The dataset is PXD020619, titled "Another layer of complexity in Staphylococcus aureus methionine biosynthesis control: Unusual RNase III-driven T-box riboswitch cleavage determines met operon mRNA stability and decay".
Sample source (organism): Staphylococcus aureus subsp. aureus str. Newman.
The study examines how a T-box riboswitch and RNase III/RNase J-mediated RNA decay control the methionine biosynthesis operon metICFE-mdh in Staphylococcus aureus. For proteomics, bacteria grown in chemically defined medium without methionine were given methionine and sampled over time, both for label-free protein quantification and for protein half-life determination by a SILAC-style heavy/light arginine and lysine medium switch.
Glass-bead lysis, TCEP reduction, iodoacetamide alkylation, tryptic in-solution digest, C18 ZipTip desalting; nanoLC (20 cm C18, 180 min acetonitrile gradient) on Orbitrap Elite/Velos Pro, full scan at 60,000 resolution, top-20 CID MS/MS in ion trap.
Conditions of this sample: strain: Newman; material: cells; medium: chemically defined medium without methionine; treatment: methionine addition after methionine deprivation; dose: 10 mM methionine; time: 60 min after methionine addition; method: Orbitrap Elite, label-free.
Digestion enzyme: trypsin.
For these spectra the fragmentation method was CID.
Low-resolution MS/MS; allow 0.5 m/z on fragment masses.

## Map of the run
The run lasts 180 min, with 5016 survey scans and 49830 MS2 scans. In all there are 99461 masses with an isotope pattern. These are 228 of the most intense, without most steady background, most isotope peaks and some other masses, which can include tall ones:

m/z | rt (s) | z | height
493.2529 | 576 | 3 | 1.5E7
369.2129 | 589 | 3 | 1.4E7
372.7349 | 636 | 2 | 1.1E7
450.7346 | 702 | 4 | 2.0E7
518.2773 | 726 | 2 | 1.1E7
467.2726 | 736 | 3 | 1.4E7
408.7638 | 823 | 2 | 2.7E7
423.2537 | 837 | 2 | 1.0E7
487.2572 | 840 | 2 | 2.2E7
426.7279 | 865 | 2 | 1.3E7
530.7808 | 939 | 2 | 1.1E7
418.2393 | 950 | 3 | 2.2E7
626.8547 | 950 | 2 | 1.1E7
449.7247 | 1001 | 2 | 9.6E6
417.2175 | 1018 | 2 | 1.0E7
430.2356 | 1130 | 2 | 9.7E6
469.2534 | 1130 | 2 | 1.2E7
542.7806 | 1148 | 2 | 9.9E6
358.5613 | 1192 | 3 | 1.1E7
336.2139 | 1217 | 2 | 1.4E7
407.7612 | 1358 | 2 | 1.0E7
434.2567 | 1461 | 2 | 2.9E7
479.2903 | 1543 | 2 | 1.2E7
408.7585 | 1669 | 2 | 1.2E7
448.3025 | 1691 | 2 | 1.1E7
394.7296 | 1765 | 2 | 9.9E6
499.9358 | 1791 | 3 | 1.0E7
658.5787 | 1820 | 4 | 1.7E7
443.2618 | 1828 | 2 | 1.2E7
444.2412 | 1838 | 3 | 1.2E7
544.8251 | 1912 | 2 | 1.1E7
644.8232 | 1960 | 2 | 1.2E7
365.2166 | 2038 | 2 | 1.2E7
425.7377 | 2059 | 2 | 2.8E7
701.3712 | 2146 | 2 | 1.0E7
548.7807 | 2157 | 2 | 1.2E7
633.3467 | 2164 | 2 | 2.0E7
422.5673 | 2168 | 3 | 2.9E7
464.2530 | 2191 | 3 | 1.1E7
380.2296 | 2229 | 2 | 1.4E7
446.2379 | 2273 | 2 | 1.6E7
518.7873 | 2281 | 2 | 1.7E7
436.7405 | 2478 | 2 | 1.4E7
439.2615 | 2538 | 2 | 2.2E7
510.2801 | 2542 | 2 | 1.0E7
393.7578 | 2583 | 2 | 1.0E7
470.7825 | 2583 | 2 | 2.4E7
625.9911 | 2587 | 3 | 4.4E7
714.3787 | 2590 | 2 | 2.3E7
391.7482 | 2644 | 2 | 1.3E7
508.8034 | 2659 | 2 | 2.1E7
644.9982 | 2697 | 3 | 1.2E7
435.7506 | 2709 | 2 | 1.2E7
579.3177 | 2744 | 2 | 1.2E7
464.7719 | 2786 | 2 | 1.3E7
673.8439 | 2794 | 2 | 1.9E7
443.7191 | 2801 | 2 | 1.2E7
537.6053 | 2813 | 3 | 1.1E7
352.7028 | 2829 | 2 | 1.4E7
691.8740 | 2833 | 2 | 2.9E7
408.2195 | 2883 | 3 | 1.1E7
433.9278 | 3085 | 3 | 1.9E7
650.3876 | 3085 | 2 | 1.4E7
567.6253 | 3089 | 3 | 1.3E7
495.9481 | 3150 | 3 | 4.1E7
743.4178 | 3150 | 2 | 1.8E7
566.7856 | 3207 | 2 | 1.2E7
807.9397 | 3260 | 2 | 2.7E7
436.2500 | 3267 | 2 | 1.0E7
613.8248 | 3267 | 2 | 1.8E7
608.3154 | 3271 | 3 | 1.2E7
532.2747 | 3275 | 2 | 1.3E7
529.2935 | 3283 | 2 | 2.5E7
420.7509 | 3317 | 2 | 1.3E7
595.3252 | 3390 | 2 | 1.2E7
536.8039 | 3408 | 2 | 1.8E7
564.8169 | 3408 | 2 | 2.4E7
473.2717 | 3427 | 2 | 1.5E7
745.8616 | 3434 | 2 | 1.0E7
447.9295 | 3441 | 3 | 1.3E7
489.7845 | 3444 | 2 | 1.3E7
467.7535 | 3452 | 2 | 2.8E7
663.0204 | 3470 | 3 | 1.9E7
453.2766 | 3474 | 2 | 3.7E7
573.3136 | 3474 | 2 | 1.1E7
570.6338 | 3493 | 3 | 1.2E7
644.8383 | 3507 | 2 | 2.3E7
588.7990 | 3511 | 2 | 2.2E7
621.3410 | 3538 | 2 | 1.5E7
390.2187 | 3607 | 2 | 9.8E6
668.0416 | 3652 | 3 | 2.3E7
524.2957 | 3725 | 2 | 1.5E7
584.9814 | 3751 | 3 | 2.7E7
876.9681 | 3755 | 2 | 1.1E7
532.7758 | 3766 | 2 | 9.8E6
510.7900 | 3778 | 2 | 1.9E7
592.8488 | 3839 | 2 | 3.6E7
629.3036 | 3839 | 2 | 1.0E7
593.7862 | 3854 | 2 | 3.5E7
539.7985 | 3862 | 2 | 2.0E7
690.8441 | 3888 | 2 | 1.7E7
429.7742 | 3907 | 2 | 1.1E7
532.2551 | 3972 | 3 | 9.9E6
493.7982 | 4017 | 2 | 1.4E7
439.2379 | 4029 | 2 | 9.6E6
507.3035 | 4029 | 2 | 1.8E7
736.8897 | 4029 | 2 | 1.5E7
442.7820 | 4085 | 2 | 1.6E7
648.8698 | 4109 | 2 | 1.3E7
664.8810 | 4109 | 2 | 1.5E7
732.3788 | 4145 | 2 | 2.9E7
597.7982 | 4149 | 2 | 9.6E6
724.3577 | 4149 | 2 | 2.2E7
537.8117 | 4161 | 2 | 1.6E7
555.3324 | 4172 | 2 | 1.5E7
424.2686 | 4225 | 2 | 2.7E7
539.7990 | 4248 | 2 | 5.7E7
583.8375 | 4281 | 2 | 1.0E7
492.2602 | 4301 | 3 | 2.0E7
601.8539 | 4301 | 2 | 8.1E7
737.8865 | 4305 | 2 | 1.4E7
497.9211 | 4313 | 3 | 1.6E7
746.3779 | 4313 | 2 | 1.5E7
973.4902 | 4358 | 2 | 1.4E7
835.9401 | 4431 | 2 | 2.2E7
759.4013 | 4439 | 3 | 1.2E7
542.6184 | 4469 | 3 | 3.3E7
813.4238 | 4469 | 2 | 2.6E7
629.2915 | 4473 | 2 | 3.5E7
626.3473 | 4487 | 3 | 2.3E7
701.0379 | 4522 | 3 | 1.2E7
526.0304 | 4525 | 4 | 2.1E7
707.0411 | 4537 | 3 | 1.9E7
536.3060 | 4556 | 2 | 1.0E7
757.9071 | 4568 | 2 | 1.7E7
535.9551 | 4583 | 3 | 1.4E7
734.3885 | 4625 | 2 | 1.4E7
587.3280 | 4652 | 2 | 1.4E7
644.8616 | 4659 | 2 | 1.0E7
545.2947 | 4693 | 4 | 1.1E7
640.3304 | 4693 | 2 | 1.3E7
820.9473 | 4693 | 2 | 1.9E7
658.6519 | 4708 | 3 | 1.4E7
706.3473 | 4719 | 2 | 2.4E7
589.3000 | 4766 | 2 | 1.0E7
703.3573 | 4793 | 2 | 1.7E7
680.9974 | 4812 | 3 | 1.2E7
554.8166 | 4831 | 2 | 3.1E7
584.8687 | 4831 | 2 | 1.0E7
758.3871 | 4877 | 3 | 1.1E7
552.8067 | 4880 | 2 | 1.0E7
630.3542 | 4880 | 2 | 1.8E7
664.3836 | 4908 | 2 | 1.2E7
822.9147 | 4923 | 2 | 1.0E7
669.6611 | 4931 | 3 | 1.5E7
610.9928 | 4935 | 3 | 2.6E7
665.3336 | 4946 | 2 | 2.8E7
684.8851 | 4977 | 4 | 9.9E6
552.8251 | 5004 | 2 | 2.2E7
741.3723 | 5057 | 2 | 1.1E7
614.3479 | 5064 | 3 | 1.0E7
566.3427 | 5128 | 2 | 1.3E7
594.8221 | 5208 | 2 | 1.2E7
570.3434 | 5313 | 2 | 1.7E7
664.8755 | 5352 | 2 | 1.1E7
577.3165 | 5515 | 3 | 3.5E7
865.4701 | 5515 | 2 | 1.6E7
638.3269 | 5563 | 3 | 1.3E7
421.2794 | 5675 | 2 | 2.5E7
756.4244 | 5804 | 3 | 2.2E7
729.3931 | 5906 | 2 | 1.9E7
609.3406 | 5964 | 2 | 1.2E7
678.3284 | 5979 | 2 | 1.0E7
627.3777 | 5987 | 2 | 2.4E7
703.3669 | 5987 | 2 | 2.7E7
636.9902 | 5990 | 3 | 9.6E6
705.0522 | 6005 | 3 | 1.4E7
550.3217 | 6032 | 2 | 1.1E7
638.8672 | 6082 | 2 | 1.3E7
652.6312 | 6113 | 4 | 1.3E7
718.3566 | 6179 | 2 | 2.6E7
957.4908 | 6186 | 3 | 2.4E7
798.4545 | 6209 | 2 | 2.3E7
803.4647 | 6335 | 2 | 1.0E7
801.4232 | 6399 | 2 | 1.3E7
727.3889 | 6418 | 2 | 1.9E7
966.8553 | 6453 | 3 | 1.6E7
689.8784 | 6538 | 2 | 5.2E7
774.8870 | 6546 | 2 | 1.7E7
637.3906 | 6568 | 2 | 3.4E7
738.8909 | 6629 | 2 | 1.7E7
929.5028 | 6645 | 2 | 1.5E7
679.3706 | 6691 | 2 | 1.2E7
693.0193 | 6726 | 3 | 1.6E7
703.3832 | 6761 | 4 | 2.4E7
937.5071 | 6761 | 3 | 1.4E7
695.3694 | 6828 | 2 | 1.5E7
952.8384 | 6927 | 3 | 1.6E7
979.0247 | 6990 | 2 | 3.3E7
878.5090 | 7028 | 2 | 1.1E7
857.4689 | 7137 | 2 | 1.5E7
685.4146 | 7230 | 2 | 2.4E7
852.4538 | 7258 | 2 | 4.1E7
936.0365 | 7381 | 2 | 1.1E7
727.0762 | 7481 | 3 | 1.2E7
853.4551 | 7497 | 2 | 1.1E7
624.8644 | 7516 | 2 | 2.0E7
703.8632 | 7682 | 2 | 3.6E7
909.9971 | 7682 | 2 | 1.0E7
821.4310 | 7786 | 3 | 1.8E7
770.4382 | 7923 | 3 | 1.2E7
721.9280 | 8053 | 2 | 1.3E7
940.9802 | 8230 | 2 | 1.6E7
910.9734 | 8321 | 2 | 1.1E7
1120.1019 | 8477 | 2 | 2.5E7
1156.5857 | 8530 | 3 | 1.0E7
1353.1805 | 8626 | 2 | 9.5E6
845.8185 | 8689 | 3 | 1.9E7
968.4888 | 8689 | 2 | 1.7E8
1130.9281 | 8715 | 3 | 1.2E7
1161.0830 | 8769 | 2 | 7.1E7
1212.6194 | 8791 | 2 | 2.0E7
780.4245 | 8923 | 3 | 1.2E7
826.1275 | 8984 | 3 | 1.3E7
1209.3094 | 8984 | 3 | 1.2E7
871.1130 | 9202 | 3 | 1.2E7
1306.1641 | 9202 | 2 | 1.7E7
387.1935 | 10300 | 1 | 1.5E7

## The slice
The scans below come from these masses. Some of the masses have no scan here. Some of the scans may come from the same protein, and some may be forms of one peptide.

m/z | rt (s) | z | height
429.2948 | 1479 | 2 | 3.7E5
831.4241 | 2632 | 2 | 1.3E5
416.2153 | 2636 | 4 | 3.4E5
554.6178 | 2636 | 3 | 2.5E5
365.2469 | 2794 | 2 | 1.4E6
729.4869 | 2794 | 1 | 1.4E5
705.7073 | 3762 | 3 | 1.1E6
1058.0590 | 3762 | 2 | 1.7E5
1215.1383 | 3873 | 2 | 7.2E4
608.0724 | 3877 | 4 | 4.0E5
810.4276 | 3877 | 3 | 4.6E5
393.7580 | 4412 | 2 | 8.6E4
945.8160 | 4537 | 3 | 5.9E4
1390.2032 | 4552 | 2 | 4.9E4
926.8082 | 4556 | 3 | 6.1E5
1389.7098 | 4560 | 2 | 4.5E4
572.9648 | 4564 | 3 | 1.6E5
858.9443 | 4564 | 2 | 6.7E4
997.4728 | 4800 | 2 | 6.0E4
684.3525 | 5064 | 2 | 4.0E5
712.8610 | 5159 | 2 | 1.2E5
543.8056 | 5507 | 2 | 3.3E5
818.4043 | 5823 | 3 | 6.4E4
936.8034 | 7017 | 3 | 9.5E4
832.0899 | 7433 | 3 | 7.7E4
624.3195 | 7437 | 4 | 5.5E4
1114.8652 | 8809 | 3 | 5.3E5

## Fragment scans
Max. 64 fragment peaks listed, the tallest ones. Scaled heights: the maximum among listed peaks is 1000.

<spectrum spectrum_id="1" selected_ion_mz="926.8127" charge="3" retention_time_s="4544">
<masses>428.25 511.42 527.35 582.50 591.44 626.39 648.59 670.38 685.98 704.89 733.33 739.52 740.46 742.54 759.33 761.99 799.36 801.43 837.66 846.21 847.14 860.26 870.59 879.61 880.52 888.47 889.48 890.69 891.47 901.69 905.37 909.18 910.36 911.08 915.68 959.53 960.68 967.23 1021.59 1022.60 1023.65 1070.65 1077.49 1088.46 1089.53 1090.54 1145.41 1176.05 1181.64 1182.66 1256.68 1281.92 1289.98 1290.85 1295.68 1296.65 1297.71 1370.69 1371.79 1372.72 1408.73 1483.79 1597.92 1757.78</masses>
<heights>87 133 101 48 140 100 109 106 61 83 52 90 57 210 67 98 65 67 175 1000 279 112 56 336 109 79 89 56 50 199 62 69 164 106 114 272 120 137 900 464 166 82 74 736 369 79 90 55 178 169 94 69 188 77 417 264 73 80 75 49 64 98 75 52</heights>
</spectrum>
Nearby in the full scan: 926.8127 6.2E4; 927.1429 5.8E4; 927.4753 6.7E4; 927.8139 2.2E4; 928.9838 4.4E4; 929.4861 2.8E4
Peaks accounted for:
y_4: 428.25
y_5 +V: 527.35
y_6 +V: 626.39
y_7 +I: 739.52
y_10 +PGQ: 1021.59
y_10(2+): 511.42
y_11 +C[Carbamidomethyl]: 1181.64
y_11(2+): 591.44
y_12 +N: 1295.68
y_12(2+): 648.59
y_13 +I: 1408.73
y_13(2+): 704.89
y_14(2+) +N: 761.99
y_16(2+) +PA: 846.21
y_17(2+) +E: 910.36
y_18(2+) +I: 967.23
y_21(2+) +DKI: 1145.41
y_24(2+) +SSD: 1289.98
y_24(3+): 860.26
b_7: 733.33
b_9 +II: 959.53
b_10 +E: 1088.46
b_12 +PA: 1256.68
b_13 +N: 1370.69
b_13(2+): 685.98
b_14 +I: 1483.79
b_14(2+): 742.54
b_15 +N: 1597.92
b_15(2+): 799.36
b_16 +C[Carbamidomethyl]: 1757.78
b_16(2+): 879.61
b_22(2+): 1176.05
y_17-H2O(2+): 901.69
b_10-H2O: 1070.65
b_16-H2O(2+): 870.59
b_9 13C: 960.68
y_10 13C: 1022.60
b_10 13C: 1089.53
y_12 13C: 1296.65
b_13 13C: 1371.79
Sequence: SLSSDDKIIEPANINC[Carbamidomethyl]PGQIVVSGHK
Estimated confidence: almost certain, 99%
Protein: Malonyl CoA-acyl carrier protein transacylase (fabD, Q93QD4)

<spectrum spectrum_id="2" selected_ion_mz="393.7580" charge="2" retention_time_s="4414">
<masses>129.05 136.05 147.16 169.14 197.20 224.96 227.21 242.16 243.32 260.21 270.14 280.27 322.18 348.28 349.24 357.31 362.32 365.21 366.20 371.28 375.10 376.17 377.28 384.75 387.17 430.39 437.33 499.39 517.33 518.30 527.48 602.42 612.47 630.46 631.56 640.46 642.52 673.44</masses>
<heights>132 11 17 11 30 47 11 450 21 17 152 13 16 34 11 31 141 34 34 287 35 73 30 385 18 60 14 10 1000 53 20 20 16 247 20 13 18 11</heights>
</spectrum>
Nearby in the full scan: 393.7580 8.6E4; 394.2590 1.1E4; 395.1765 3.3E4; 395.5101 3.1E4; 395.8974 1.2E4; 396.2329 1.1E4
Peaks accounted for:
y_4: 430.39
y_5 +S: 517.33
y_6 +L: 630.46
b_2 +[Carbamidomethyl]-VL: 270.14
b_3 +S: 357.31
b_6 +GLI: 640.46
a_2: 242.16
a_1 or y_1-H2O: 129.05
precursor-H2O(2+): 384.75
y_5 13C: 518.30
y_6 13C: 631.56
Sequence: [Carbamidomethyl]-VLSGLIK
Estimated confidence: highly likely, 85%
Protein: Malonyl CoA-acyl carrier protein transacylase (fabD, Q93QD4)

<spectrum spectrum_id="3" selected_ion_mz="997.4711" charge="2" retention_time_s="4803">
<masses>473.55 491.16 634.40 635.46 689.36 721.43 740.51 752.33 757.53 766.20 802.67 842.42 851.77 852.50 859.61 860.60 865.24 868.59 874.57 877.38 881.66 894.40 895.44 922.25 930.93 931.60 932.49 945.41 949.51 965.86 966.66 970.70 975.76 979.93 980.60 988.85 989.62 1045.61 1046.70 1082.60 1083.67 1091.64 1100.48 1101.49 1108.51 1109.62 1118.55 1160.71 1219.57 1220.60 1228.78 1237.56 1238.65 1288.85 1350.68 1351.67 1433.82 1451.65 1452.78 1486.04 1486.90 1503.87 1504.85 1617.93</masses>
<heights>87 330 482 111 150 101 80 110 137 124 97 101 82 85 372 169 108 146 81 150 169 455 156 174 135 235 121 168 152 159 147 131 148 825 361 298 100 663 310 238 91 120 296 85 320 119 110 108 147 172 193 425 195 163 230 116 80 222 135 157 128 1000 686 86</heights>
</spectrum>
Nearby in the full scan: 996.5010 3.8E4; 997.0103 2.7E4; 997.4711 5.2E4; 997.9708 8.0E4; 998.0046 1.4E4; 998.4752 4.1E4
Peaks accounted for:
y_4: 491.16
y_6 +GW[Dioxidation]: 766.20
y_7 +K: 894.40
y_9 +DV: 1108.51
y_10 +E: 1237.56
y_11 +L: 1350.68
y_12 +T: 1451.65
b_7: 757.53
b_11: 1228.78
b_13 +GW[Dioxidation]: 1503.87
b_14 +N: 1617.93
y_7-NH3: 877.38
y_10-H2O: 1219.57
b_7-NH3: 740.51
b_8-H2O: 868.59
b_10-H2O: 1082.60
y_7 13C: 895.44
b_10-H2O 13C: 1083.67
y_9 13C: 1109.62
y_10 13C: 1238.65
y_11 13C: 1351.67
y_12 13C: 1452.78
b_13 13C: 1504.85
Sequence: LTSIQTLEDVKGW[Dioxidation]NEND
Estimated confidence: highly likely, 85%
Protein: Malonyl CoA-acyl carrier protein transacylase (fabD, Q93QD4)

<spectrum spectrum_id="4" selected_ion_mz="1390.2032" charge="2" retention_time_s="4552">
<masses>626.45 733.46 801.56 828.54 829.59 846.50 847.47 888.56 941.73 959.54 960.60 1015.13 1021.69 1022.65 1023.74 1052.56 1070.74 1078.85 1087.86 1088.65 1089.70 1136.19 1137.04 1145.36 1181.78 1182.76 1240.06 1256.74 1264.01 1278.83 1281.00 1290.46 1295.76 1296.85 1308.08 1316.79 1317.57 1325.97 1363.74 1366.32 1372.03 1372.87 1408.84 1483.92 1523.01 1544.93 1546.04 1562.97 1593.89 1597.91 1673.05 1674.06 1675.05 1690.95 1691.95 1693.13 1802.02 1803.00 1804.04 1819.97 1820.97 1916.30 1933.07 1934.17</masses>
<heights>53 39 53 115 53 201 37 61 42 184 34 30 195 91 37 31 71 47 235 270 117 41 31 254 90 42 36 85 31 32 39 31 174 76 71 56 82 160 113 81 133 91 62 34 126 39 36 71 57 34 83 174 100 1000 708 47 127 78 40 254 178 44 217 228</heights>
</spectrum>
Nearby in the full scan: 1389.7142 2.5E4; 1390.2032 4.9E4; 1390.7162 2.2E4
Peaks accounted for:
y_6: 626.45
y_10: 1021.69
y_11 +C[Carbamidomethyl]: 1181.78
y_12 +N: 1295.76
y_13 +I: 1408.84
y_14 +N: 1523.01
y_15 +A: 1593.89
y_16 +P: 1690.95
y_17 +E: 1819.97
y_18 +I: 1933.07
y_20(2+) +KI: 1087.86
y_21(2+) +D: 1145.36
b_7: 733.46
b_8 +I: 846.50
b_9 +I: 959.54
b_10 +E: 1088.65
b_12 +PA: 1256.74
b_14 +NI: 1483.92
b_15 +N: 1597.91
b_25(2+): 1316.79
y_12-NH3: 1278.83
y_17-H2O: 1802.02
y_21-H2O(2+): 1136.19
b_8-H2O: 828.54
b_9-H2O: 941.73
b_10-H2O: 1070.74
b_8 13C: 847.47
b_9 13C: 960.60
y_10 13C: 1022.65
b_10 13C: 1089.70
y_11 13C: 1182.76
y_12 13C: 1296.85
y_16 13C: 1691.95
y_17 13C: 1820.97
y_18 13C: 1934.17
Sequence: SLSSDDKIIEPANINC[Carbamidomethyl]PGQIVVSGHK picked at isotope +1
Estimated confidence: highly likely, 85%
Protein: Malonyl CoA-acyl carrier protein transacylase (fabD, Q93QD4)

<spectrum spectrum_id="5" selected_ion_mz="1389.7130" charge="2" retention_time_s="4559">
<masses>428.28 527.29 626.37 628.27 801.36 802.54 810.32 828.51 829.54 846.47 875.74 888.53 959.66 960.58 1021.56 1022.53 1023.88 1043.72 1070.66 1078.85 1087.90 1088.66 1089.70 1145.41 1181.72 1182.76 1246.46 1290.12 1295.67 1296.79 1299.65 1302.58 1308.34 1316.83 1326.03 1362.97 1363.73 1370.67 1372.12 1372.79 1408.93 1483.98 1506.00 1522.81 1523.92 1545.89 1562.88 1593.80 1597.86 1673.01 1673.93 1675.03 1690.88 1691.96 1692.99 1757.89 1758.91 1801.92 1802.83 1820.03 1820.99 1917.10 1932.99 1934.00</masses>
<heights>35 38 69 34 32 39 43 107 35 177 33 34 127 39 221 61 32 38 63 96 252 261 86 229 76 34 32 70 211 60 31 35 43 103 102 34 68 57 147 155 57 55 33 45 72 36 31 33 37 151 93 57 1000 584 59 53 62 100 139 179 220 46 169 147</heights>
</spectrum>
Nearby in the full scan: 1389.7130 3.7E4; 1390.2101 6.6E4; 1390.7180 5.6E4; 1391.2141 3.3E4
Same neutral mass as scan 1, at another charge and at about the same time. Shared peaks include scan 1's y_4, y_5, y_6, y_10, y_11, y_12, y_13 and y_21(2+).
Peaks accounted for:
y_4: 428.28
y_5 +V: 527.29
y_6 +V: 626.37
y_10: 1021.56
y_11 +C[Carbamidomethyl]: 1181.72
y_12 +N: 1295.67
y_13 +I: 1408.93
y_14 +N: 1522.81
y_15 +A: 1593.80
y_16 +P: 1690.88
y_17 +E: 1820.03
y_18 +I: 1932.99
y_19(2+) +I: 1023.88
y_20(2+) +K: 1087.90
y_21(2+) +D: 1145.41
y_23(2+) +SD: 1246.46
b_8: 846.47
b_9 +I: 959.66
b_10 +E: 1088.66
b_13 +PAN: 1370.67
b_14 +I: 1483.98
b_15 +N: 1597.86
b_16 +C[Carbamidomethyl]: 1757.89
b_25(2+): 1316.83
y_16-H2O: 1673.01
y_17-H2O: 1801.92
y_17-NH3: 1802.83
y_20-H2O(2+): 1078.85
b_8-H2O: 828.51
b_10-H2O: 1070.66
b_9 13C: 960.58
y_10 13C: 1022.53
b_10 13C: 1089.70
y_11 13C: 1182.76
y_12 13C: 1296.79
y_16-H2O 13C: 1673.93
y_16 13C: 1691.96
b_16 13C: 1758.91
y_17 13C: 1820.99
y_18 13C: 1934.00
Sequence: SLSSDDKIIEPANINC[Carbamidomethyl]PGQIVVSGHK
Estimated confidence: almost certain, 99%
Protein: Malonyl CoA-acyl carrier protein transacylase (fabD, Q93QD4)

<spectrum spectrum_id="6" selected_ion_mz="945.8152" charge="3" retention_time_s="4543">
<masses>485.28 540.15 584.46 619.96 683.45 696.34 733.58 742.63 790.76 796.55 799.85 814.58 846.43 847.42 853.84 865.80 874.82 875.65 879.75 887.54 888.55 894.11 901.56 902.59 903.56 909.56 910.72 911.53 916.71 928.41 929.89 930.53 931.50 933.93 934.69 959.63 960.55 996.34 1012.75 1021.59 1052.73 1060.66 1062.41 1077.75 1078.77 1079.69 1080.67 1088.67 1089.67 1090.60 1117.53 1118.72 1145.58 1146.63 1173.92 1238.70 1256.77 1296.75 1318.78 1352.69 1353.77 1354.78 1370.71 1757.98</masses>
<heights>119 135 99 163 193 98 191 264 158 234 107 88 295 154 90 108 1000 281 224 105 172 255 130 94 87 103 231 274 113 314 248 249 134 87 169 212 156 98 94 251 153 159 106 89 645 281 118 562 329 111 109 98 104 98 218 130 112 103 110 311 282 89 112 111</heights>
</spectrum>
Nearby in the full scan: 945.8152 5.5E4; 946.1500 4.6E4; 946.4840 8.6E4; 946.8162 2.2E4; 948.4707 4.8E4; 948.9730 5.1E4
Against scan 1, the neutral mass is about 57.01 Da heavier. Recurring here: scan 1's b_9, b_10, b_12, b_13, b_14(2+), b_15(2+), b_16 and b_16(2+). Shifted by that mass: scan 1's y_4 to 485.28, y_5 to 584.46, y_6 to 683.45, y_7 to 796.55, y_10 to 1078.77.
Peaks accounted for:
y_4: 485.28
y_5 +V: 584.46
y_6 +V: 683.45
y_7 +I: 796.55
y_10 +PGQ: 1078.77
y_10(2+): 540.15
y_11 +C[Carbamidomethyl]: 1238.70
y_12 +N: 1352.69
y_16(2+): 874.82
y_21(2+): 1173.92
b_8: 846.43
b_9 +I: 959.63
b_10 +E: 1088.67
b_12 +PA: 1256.77
b_13 +N: 1370.71
b_14(2+) +I: 742.63
b_15(2+) +N: 799.85
b_16 +C[Carbamidomethyl]: 1757.98
b_16(2+): 879.75
b_17(2+) +P: 928.41
y_11(2+) or b_12-H2O(2+): 619.96
y_14(2+) or b_15-H2O(2+): 790.76
y_10-H2O or a_10: 1060.66
b_8 13C: 847.42
b_9 13C: 960.55
y_10 13C: 1079.69
b_10 13C: 1089.67
y_12 13C: 1353.77
Sequence: SLSSDDKIIEPANINC[Carbamidomethyl]PGQIVVSGH[Carbamidomethyl]K
Estimated confidence: more likely than not, 70%
Protein: Malonyl CoA-acyl carrier protein transacylase (fabD, Q93QD4), if the peptide is right

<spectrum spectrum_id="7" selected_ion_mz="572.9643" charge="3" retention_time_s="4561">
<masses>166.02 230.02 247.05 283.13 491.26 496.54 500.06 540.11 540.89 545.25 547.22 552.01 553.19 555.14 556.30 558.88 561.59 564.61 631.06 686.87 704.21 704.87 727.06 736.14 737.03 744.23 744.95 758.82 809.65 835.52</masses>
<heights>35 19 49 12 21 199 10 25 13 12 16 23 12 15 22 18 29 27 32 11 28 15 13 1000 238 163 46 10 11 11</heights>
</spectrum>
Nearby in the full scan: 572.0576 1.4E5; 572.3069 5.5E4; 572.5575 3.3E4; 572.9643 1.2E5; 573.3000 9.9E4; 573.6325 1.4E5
Peaks accounted for:
y_12(2+): 631.06
y_14(2+) +PL: 736.14
y_14(3+): 491.26
y_15(3+) +M[Oxidation]: 540.11
b_2 +VM[Oxidation]: 247.05
Sequence: VM[Oxidation]PLAVSGPFHSSLMK
Estimated confidence: highly likely, 90%
Protein: Malonyl CoA-acyl carrier protein transacylase (fabD, Q93QD4)

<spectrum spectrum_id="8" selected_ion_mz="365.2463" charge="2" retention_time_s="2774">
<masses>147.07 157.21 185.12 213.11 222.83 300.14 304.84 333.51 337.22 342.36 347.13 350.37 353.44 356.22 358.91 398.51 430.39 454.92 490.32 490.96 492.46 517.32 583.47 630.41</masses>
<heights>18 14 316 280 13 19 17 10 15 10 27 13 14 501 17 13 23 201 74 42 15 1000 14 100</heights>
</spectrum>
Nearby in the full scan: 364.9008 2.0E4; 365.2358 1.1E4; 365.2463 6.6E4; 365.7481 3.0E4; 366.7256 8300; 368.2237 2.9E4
Against scan 2, the neutral mass is about 57.02 Da lighter. Recurring here: scan 2's y_4, y_5 and y_6. Shifted by that mass: that scan's b_2 to 213.11.
Peaks accounted for:
y_1 +K: 147.07
y_4 +GLI: 430.39
y_5 +S: 517.32
y_6 +L: 630.41
b_2 +VL: 213.11
a_2: 185.12
precursor-H2O(2+): 356.22
Sequence: VLSGLIK
Estimated confidence: highly likely, 95%
Protein: Malonyl CoA-acyl carrier protein transacylase (fabD, Q93QD4)

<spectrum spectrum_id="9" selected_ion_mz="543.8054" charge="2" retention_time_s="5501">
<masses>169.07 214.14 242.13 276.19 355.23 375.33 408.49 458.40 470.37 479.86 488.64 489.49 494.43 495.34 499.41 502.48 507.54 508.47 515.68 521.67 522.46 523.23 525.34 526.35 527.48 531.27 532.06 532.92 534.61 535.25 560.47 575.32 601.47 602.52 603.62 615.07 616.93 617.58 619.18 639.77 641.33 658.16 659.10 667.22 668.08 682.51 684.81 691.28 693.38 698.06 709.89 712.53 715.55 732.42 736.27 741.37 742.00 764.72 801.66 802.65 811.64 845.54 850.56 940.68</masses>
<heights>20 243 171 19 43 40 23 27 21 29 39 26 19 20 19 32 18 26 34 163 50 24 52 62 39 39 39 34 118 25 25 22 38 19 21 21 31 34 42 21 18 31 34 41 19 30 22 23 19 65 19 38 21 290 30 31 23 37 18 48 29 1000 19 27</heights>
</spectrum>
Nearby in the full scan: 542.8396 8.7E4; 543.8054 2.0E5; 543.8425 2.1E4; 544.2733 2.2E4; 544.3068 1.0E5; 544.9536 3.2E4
Peaks accounted for:
y_2 +EK: 276.19
y_3 +V: 375.33
y_6 +DEL: 732.42
y_7 +I: 845.54
b_2 +[Carbamidomethyl]-AL: 242.13
b_3 +I: 355.23
b_6 +DEL: 712.53
b_7 +V: 811.64
a_2: 214.14
precursor-H2O(2+): 534.61
Sequence: [Carbamidomethyl]-ALIDELVEK
Estimated confidence: more likely than not, 65%
Protein: Malonyl CoA-acyl carrier protein transacylase (fabD, Q93QD4), if the peptide is right

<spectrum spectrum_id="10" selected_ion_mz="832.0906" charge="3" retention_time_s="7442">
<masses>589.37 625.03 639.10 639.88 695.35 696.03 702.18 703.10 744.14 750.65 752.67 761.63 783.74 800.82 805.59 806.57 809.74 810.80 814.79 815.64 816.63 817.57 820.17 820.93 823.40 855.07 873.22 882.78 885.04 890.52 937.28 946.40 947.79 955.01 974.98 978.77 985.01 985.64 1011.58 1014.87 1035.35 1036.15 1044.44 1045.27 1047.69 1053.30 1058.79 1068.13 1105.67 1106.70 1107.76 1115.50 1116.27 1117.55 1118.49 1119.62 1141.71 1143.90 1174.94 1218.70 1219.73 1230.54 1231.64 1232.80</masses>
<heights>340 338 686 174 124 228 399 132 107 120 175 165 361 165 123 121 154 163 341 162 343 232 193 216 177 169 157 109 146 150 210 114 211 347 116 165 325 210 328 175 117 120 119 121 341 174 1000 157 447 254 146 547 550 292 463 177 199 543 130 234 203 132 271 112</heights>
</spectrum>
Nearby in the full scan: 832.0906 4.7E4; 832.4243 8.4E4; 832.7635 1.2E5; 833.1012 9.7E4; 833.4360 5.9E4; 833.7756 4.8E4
Peaks accounted for:
y_6: 750.65
y_9 +NQL: 1105.67
y_10 +I: 1218.70
y_18(2+): 1058.79
y_19(2+) +I: 1115.50
b_6: 702.18
b_10(2+): 589.37
b_11(2+) +V: 639.10
b_12(2+) +I: 695.35
b_13(2+) +N: 752.67
b_14(2+) +Q: 816.63
b_15(2+) +L: 873.22
b_16(2+) +Q: 937.28
b_16(3+): 625.03
b_19(2+) +TLF: 1117.55
b_20(2+) +N: 1174.94
b_20(3+): 783.74
b_6 13C: 703.10
y_9 13C: 1106.70
y_10 13C: 1219.73
Sequence: HQIEGHDVM[Oxidation]NVINQLQTLFNK
Estimated confidence: almost certain, 99%
Protein: Bacilliredoxin SAV1514 (SAV1514, Q99TX9)

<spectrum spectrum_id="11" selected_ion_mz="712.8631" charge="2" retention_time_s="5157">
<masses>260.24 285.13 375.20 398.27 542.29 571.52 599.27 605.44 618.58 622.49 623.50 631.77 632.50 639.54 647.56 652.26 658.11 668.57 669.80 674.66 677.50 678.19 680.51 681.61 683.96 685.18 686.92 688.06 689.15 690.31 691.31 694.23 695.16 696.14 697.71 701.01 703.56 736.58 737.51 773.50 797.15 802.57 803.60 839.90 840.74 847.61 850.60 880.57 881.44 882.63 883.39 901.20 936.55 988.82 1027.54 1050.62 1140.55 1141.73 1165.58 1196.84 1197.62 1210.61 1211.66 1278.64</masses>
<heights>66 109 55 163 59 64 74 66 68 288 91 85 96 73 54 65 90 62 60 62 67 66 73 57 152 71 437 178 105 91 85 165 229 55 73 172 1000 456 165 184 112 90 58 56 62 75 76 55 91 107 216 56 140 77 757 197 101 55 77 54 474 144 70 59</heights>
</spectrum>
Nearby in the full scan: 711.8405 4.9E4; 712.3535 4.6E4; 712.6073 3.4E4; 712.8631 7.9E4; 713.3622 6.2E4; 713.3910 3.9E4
Peaks accounted for:
y_2 +LK: 260.24
y_7: 773.50
y_8 +Y: 936.55
y_9 +N: 1050.62
y_10 +F: 1197.62
y_10(2+): 599.27
b_3 +[Carbamidomethyl]-GIF: 375.20
b_5 +NY: 652.26
b_7 +DN: 881.44
b_10 +ANV: 1165.58
b_11 +L: 1278.64
precursor-H2O(2+): 703.56
Sequence: [Carbamidomethyl]-GIFNYDNANVLK
Estimated confidence: more likely than not, 65%
Protein: Uncharacterized protein (NWMN_0905, A0A0H3KC02), if the peptide is right

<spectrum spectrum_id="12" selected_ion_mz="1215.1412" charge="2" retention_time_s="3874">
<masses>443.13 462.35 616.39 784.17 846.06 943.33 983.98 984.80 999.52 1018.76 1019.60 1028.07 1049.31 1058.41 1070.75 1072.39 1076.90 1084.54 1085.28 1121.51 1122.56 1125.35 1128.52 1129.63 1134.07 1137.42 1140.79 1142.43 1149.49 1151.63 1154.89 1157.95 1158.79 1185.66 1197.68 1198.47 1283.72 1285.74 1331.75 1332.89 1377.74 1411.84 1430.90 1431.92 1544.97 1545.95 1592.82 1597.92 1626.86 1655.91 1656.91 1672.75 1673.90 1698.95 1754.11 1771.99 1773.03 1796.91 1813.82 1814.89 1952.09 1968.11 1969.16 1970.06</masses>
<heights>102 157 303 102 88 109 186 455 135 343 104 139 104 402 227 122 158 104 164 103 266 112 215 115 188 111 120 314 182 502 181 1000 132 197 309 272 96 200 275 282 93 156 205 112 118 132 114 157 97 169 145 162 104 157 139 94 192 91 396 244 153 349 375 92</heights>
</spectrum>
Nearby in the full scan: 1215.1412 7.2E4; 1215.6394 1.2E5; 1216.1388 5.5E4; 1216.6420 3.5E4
Peaks accounted for:
y_5: 616.39
y_9: 1018.76
y_12 +NAQ: 1331.75
y_13 +V: 1430.90
y_14 +N: 1544.97
y_15 +Q: 1672.75
y_16 +V: 1771.99
y_18 +PV: 1968.11
y_18(2+): 984.80
y_19(2+) +F: 1058.41
y_21(2+) +AK: 1157.95
b_4: 462.35
b_9: 999.52
b_12 +VNA: 1283.72
b_13 +Q: 1411.84
b_15 +GE: 1597.92
b_16 +T: 1698.95
b_17 +D: 1813.82
b_21(2+): 1142.43
y_15-NH3: 1655.91
b_17-NH3: 1796.91
a_10: 1070.75
y_9 13C: 1019.60
y_12 13C: 1332.89
y_13 13C: 1431.92
y_14 13C: 1545.95
y_15-NH3 13C: 1656.91
y_15 13C: 1673.90
b_17 13C: 1814.89
y_18 13C: 1969.16
Sequence: DAKFPVVQNVNAQGETDKEVIK
Estimated confidence: almost certain, 99%
Protein: Malonyl CoA-acyl carrier protein transacylase (fabD, Q93QD4)

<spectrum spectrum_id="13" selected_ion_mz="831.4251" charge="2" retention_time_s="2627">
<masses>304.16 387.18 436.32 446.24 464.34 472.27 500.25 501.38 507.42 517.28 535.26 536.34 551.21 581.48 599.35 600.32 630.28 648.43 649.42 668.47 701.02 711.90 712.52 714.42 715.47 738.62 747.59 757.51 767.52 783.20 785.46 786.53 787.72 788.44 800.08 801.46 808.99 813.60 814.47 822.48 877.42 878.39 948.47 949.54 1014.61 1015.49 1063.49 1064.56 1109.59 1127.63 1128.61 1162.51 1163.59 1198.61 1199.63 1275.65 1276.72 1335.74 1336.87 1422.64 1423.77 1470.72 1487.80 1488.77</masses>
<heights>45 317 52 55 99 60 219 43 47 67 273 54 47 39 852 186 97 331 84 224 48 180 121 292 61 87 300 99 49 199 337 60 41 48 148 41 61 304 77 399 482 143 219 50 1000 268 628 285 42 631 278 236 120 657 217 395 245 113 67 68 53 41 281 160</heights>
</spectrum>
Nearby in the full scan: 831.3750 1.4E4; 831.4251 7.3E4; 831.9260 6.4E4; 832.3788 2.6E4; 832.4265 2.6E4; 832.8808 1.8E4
Peaks accounted for:
y_3 +PDR: 387.18
y_4 +L: 500.25
y_5 +V: 599.35
y_6 +D: 714.42
y_7 +Y: 877.42
y_8 +H: 1014.61
y_9 +L: 1127.63
y_10 +A: 1198.61
y_11 +H: 1335.74
y_11(2+): 668.47
y_12 +S: 1422.64
y_12(2+): 711.90
y_13(2+) +A: 747.59
y_14(2+) +A: 783.20
b_5: 464.34
b_6 +A: 535.26
b_7 +L: 648.43
b_8 +H: 785.46
b_9 +Y: 948.47
b_10 +D: 1063.49
b_11 +V: 1162.51
b_12 +L: 1275.65
b_14 +PD: 1487.80
y_5-H2O: 581.48
y_9-H2O: 1109.59
y_13-H2O(2+): 738.62
b_5-H2O: 446.24
b_6-H2O: 517.28
b_7-H2O: 630.28
b_8-H2O: 767.52
b_14-NH3: 1470.72
a_5: 436.32
precursor-H2O(2+): 822.48
y_4 13C: 501.38
b_6 13C: 536.34
y_5 13C: 600.32
b_7 13C: 649.42
y_6 13C: 715.47
b_8 13C: 786.53
y_7 13C: 878.39
b_9 13C: 949.54
y_8 13C: 1015.49
b_10 13C: 1064.56
y_9 13C: 1128.61
b_11 13C: 1163.59
y_10 13C: 1199.63
b_12 13C: 1276.72
y_11 13C: 1336.87
y_12 13C: 1423.77
b_14 13C: 1488.77
Sequence: PAASHALHYDVLPDR
Estimated confidence: almost certain, 99%
Protein: Bacilliredoxin SAV1514 (SAV1514, Q99TX9)

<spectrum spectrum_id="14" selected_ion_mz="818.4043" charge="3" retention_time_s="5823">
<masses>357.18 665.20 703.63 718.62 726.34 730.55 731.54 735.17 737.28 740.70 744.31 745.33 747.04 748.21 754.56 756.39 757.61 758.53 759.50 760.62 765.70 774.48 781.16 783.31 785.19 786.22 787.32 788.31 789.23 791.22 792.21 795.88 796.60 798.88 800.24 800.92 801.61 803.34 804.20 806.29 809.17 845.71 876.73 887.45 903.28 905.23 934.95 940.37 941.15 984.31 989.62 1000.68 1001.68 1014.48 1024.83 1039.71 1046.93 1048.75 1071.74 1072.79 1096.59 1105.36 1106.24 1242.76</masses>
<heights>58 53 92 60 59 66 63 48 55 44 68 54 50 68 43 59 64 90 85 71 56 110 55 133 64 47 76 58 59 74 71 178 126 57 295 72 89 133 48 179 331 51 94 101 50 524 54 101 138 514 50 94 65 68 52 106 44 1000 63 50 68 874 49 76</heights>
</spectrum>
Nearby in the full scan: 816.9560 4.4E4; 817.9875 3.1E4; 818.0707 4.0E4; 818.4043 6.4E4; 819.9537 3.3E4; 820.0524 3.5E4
Peaks accounted for:
y_14(2+): 795.88
y_16(2+) +GY: 905.23
y_17(2+) +A: 941.15
b_3 +NEI: 357.18
b_16(2+) or y_15(2+): 876.73
b_18(2+) or y_18(2+): 984.31
y_20(2+) or b_10-NH3: 1105.36
Sequence: NEIESAGYEQ[Deamidated]LTTAEDVDKVLK
Estimated confidence: about even, 50%
Competing matches: NEIESAGYEQLTTAEDVDKVLK picked at isotope +1 [less likely, 5%]
The extra dalton could be deamidation or an isotope peak.
Protein: Bacilliredoxin SAV1514 (SAV1514, Q99TX9), if the peptide is right

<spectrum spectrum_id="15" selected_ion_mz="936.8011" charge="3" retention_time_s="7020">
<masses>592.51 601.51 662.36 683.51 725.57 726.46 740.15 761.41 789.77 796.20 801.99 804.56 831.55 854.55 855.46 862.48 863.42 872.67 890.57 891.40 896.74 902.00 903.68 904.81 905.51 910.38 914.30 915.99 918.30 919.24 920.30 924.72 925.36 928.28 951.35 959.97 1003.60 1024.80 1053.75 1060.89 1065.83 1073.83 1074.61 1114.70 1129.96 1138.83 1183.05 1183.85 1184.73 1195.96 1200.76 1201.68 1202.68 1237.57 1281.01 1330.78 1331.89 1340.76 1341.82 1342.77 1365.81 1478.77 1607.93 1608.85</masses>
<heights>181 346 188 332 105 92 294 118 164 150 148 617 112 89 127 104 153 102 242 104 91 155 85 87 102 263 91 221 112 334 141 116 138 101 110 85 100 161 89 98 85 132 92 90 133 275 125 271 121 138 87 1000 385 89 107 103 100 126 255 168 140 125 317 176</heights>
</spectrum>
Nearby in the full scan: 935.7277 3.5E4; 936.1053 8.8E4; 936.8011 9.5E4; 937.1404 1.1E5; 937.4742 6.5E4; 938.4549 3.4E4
Peaks accounted for:
y_6: 662.36
y_7 +V: 761.41
y_8 +E: 890.57
y_9 +I: 1003.60
y_11 +PT: 1201.68
y_11(2+): 601.51
y_12 +E: 1330.78
y_18(2+): 1053.75
y_20(2+) +IF: 1183.85
y_20(3+): 789.77
b_7: 831.55
b_10 +NYE: 1237.57
b_11 +Q: 1365.81
b_11(2+): 683.51
b_12 +I: 1478.77
b_12(2+): 740.15
b_13 +E: 1607.93
b_13(2+): 804.56
b_15(2+) +PT: 903.68
b_16(2+) +I: 959.97
b_17(2+) +E: 1024.80
b_19(2+) +VE: 1138.83
b_20(2+) +N: 1195.96
y_8 13C: 891.40
y_11 13C: 1202.68
b_13 13C: 1608.85
Sequence: VIDDIFKNYEQIEPTIEVENGNTK
Estimated confidence: almost certain, 99%
Protein: Uncharacterized protein (NWMN_0905, A0A0H3KC02)

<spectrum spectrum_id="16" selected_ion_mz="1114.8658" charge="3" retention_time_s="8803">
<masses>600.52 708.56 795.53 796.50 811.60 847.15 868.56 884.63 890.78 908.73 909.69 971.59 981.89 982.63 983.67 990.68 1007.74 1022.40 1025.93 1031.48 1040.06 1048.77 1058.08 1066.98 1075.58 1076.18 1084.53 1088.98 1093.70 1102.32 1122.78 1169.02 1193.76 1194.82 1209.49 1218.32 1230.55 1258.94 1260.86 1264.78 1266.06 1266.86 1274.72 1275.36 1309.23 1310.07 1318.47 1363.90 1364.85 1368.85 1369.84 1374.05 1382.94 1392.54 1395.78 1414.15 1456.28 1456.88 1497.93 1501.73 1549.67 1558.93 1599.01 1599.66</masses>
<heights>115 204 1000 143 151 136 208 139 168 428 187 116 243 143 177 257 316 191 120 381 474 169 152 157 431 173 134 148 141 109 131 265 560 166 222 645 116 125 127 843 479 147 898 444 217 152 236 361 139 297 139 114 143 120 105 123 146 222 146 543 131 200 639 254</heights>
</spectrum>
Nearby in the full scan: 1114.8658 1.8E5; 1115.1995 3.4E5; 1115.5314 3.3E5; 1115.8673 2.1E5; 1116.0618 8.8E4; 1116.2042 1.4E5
Peaks accounted for:
y_6: 708.56
y_7 +S: 795.53
y_8 +L: 908.73
y_9 +V: 1007.74
y_10 +D: 1122.78
y_11 +A: 1193.76
y_12 +A: 1264.78
y_13 +V: 1363.90
b_11: 1230.55
b_15(2+): 847.15
b_16(2+) +S: 890.78
b_19(2+) +SLV: 1040.06
b_20(2+) +A: 1075.58
b_23(2+) +ADV: 1218.32
b_24(2+) +L: 1274.72
b_25(2+) +S: 1318.47
b_27(2+) +FE: 1456.28
b_30(2+) +DAV: 1599.01
b_21-H2O(2+): 1102.32
b_25-H2O(2+): 1309.23
b_26-H2O(2+): 1382.94
b_18(2+) or y_9-NH3: 990.68
b_22(2+) or y_22(2+): 1169.02
b_29(2+) or y_29-H2O(2+): 1549.67
y_7 13C: 796.50
y_8 13C: 909.69
y_11 13C: 1194.82
y_13 13C: 1364.85
Sequence: NLNPDFTM[Oxidation]GHSLGEYSSLVAADVLSFEDAVK
Estimated confidence: almost certain, 99%
Protein: Malonyl CoA-acyl carrier protein transacylase (fabD, Q93QD4)

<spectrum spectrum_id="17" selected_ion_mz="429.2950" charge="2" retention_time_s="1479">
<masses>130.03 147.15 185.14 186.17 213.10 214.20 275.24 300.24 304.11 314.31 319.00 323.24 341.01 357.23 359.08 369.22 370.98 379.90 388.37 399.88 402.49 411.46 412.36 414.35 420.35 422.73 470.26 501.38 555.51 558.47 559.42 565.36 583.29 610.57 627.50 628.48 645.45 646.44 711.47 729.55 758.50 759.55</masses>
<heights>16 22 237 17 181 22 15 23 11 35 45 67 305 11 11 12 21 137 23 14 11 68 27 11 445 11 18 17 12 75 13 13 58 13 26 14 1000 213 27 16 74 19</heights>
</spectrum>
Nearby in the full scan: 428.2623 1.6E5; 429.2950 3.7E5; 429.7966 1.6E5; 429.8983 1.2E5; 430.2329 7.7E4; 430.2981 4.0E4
Against scan 8, the neutral mass is about 128.10 Da heavier. The peaks in common include scan 8's b_2 and y_1. Moved by the same mass: that scan's y_4 to 558.47 (y_5 here), y_5 to 645.45 (y_6 here), y_6 to 758.50 (y_7 here).
Peaks accounted for:
y_1 +K: 147.15
y_2 +K: 275.24
y_3 +I: 388.37
y_5 +GL: 558.47
y_6 +S: 645.45
y_6(2+): 323.24
y_7 +L: 758.50
y_7(2+): 379.90
b_2 +VL: 213.10
b_3 +S: 300.24
b_4 +G: 357.23
b_6 +LI: 583.29
b_7 +K: 711.47
y_6-H2O: 627.50
y_6-H2O(2+): 314.31
a_2: 185.14
precursor-H2O(2+): 420.35
y_5 13C: 559.42
y_6 13C: 646.44
y_7 13C: 759.55
Sequence: VLSGLIKK
Estimated confidence: almost certain, 99%
Protein: Malonyl CoA-acyl carrier protein transacylase (fabD, Q93QD4)

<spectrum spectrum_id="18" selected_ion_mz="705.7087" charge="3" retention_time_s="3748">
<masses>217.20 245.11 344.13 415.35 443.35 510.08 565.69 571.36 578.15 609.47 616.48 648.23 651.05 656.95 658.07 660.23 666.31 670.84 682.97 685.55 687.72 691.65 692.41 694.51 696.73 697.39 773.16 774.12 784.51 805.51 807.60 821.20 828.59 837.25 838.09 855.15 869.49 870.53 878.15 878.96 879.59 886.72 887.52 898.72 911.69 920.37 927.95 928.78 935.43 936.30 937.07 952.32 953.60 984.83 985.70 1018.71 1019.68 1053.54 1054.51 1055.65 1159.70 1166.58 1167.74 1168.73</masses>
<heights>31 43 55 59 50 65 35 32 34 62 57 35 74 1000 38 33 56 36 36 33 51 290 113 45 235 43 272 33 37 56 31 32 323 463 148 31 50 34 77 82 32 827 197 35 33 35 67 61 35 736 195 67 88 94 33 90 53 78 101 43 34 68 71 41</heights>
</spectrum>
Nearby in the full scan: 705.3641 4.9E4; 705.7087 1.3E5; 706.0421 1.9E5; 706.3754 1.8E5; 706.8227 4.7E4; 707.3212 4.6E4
Relative to scan 12, this peptide measures about 314.16 Da lighter. Recurring here: that scan's y_5 and y_9. Shifted by that mass: that scan's b_9 to 685.55 (b_6 here).
Peaks accounted for:
y_5: 616.48
y_9: 1018.71
y_11(2+) +AQ: 609.47
y_12(2+) +N: 666.31
y_14(2+) +NV: 773.16
y_15(2+) +Q: 837.25
y_16(2+) +V: 886.72
y_17(2+) +V: 936.30
y_18(3+) +P: 656.95
b_2 +FP: 245.11
b_3 +V: 344.13
b_4 +V: 443.35
b_5 +Q: 571.36
b_6 +N: 685.55
b_7 +V: 784.51
b_16(2+): 878.96
a_2: 217.20
y_18(2+) or b_18(2+): 984.83
y_9 13C: 1019.68
Sequence: FPVVQNVNAQGETDKEVIK
Estimated confidence: almost certain, 99%
Protein: Malonyl CoA-acyl carrier protein transacylase (fabD, Q93QD4)

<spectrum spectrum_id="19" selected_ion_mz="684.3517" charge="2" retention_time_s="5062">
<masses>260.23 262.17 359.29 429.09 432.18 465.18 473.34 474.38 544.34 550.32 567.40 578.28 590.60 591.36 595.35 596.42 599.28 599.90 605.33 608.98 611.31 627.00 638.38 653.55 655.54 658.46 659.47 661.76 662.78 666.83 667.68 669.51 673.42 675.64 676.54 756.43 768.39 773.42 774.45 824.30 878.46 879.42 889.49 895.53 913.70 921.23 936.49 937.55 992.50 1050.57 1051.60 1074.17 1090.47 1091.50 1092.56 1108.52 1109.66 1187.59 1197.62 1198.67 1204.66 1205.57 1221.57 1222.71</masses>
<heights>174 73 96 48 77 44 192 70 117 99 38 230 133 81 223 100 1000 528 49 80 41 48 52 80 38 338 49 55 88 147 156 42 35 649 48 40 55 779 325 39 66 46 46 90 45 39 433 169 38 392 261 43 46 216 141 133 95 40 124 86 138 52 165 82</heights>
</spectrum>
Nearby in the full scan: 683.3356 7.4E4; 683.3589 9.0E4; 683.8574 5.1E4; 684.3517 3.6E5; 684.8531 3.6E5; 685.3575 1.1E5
Peaks accounted for:
y_2 +LK: 260.23
y_3 +V: 359.29
y_4 +N: 473.34
y_5 +A: 544.34
y_6 +N: 658.46
y_7 +D: 773.42
y_8 +Y: 936.49
y_9 +N: 1050.57
y_10 +F: 1197.62
y_10(2+): 599.28
b_4: 432.18
b_5 +Y: 595.35
b_7 +DN: 824.30
b_8 +A: 895.53
b_10 +NV: 1108.52
b_11 +L: 1221.57
y_7-NH3: 756.43
b_5-NH3: 578.28
b_8-NH3: 878.46
b_9-NH3: 992.50
b_10-H2O: 1090.47
b_10-NH3: 1091.50
b_11-NH3: 1204.66
a_5: 567.40
precursor-H2O(2+): 675.64
y_4 13C: 474.38
b_5 13C: 596.42
y_6 13C: 659.47
y_7 13C: 774.45
b_8-NH3 13C: 879.42
y_8 13C: 937.55
y_9 13C: 1051.60
b_10-NH3 13C: 1092.56
b_10 13C: 1109.66
y_10 13C: 1198.67
b_11-NH3 13C: 1205.57
b_11 13C: 1222.71
Sequence: GIFNYDNANVLK
Estimated confidence: almost certain, 99%
Protein: Uncharacterized protein (NWMN_0905, A0A0H3KC02)

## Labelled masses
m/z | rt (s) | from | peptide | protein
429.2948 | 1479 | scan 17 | VLSGLIKK | fabD
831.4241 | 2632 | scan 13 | PAASHALHYDVLPDR | SAV1514
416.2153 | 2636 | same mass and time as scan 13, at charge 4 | PAASHALHYDVLPDR | SAV1514
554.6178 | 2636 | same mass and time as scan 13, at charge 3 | PAASHALHYDVLPDR | SAV1514
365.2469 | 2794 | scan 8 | VLSGLIK | fabD
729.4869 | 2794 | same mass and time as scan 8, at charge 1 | VLSGLIK | fabD
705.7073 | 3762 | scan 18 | FPVVQNVNAQGETDKEVIK | fabD
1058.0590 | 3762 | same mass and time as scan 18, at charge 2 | FPVVQNVNAQGETDKEVIK | fabD
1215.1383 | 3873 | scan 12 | DAKFPVVQNVNAQGETDKEVIK | fabD
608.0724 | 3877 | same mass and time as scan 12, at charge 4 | DAKFPVVQNVNAQGETDKEVIK | fabD
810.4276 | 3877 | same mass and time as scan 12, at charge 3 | DAKFPVVQNVNAQGETDKEVIK | fabD
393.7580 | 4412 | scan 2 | [Carbamidomethyl]-VLSGLIK | fabD
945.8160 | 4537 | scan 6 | SLSSDDKIIEPANINC[Carbamidomethyl]PGQIVVSGH[Carbamidomethyl]K (uncertain) | fabD, if the peptide is right
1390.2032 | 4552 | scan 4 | SLSSDDKIIEPANINC[Carbamidomethyl]PGQIVVSGHK picked at isotope +1 | fabD
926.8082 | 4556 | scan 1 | SLSSDDKIIEPANINC[Carbamidomethyl]PGQIVVSGHK | fabD
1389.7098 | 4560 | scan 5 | SLSSDDKIIEPANINC[Carbamidomethyl]PGQIVVSGHK | fabD
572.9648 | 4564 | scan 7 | VM[Oxidation]PLAVSGPFHSSLMK | fabD
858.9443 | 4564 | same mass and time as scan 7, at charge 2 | VM[Oxidation]PLAVSGPFHSSLMK | fabD
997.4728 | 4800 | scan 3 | LTSIQTLEDVKGW[Dioxidation]NEND | fabD
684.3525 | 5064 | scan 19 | GIFNYDNANVLK | Uncharacterized protein (A0A0H3KC02)
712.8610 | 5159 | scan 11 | [Carbamidomethyl]-GIFNYDNANVLK (uncertain) | Uncharacterized protein (A0A0H3KC02), if the peptide is right
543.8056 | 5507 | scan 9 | [Carbamidomethyl]-ALIDELVEK (uncertain) | fabD, if the peptide is right
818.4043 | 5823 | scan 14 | NEIESAGYEQ[Deamidated]LTTAEDVDKVLK (uncertain) | SAV1514, if the peptide is right
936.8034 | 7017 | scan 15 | VIDDIFKNYEQIEPTIEVENGNTK | Uncharacterized protein (A0A0H3KC02)
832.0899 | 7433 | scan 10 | HQIEGHDVM[Oxidation]NVINQLQTLFNK | SAV1514
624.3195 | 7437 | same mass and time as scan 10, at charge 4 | HQIEGHDVM[Oxidation]NVINQLQTLFNK | SAV1514
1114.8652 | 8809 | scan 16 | NLNPDFTM[Oxidation]GHSLGEYSSLVAADVLSFEDAVK | fabD

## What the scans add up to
- Scans 1, 2, 3, 4, 5, 7, 8, 12, 16, 17 and 18: 8 peptides of Malonyl CoA-acyl carrier protein transacylase (fabD, Q93QD4). These scans cover residues 79-109, 146-171, 189-204, 221-242, 278-285 and 292-308 of its 308 residues. Scans 6 and 9 may belong here too.
- Scans 10 and 13: 2 peptides of Bacilliredoxin SAV1514 (SAV1514, Q99TX9). These scans cover residues 61-75 and 120-140 of its 145 residues. Scan 14 may belong here too.
- Scans 15 and 19: 2 peptides of Uncharacterized protein (NWMN_0905, A0A0H3KC02). These scans cover residues 4-15 and 27-50 of its 95 residues. Scan 11 may belong here too.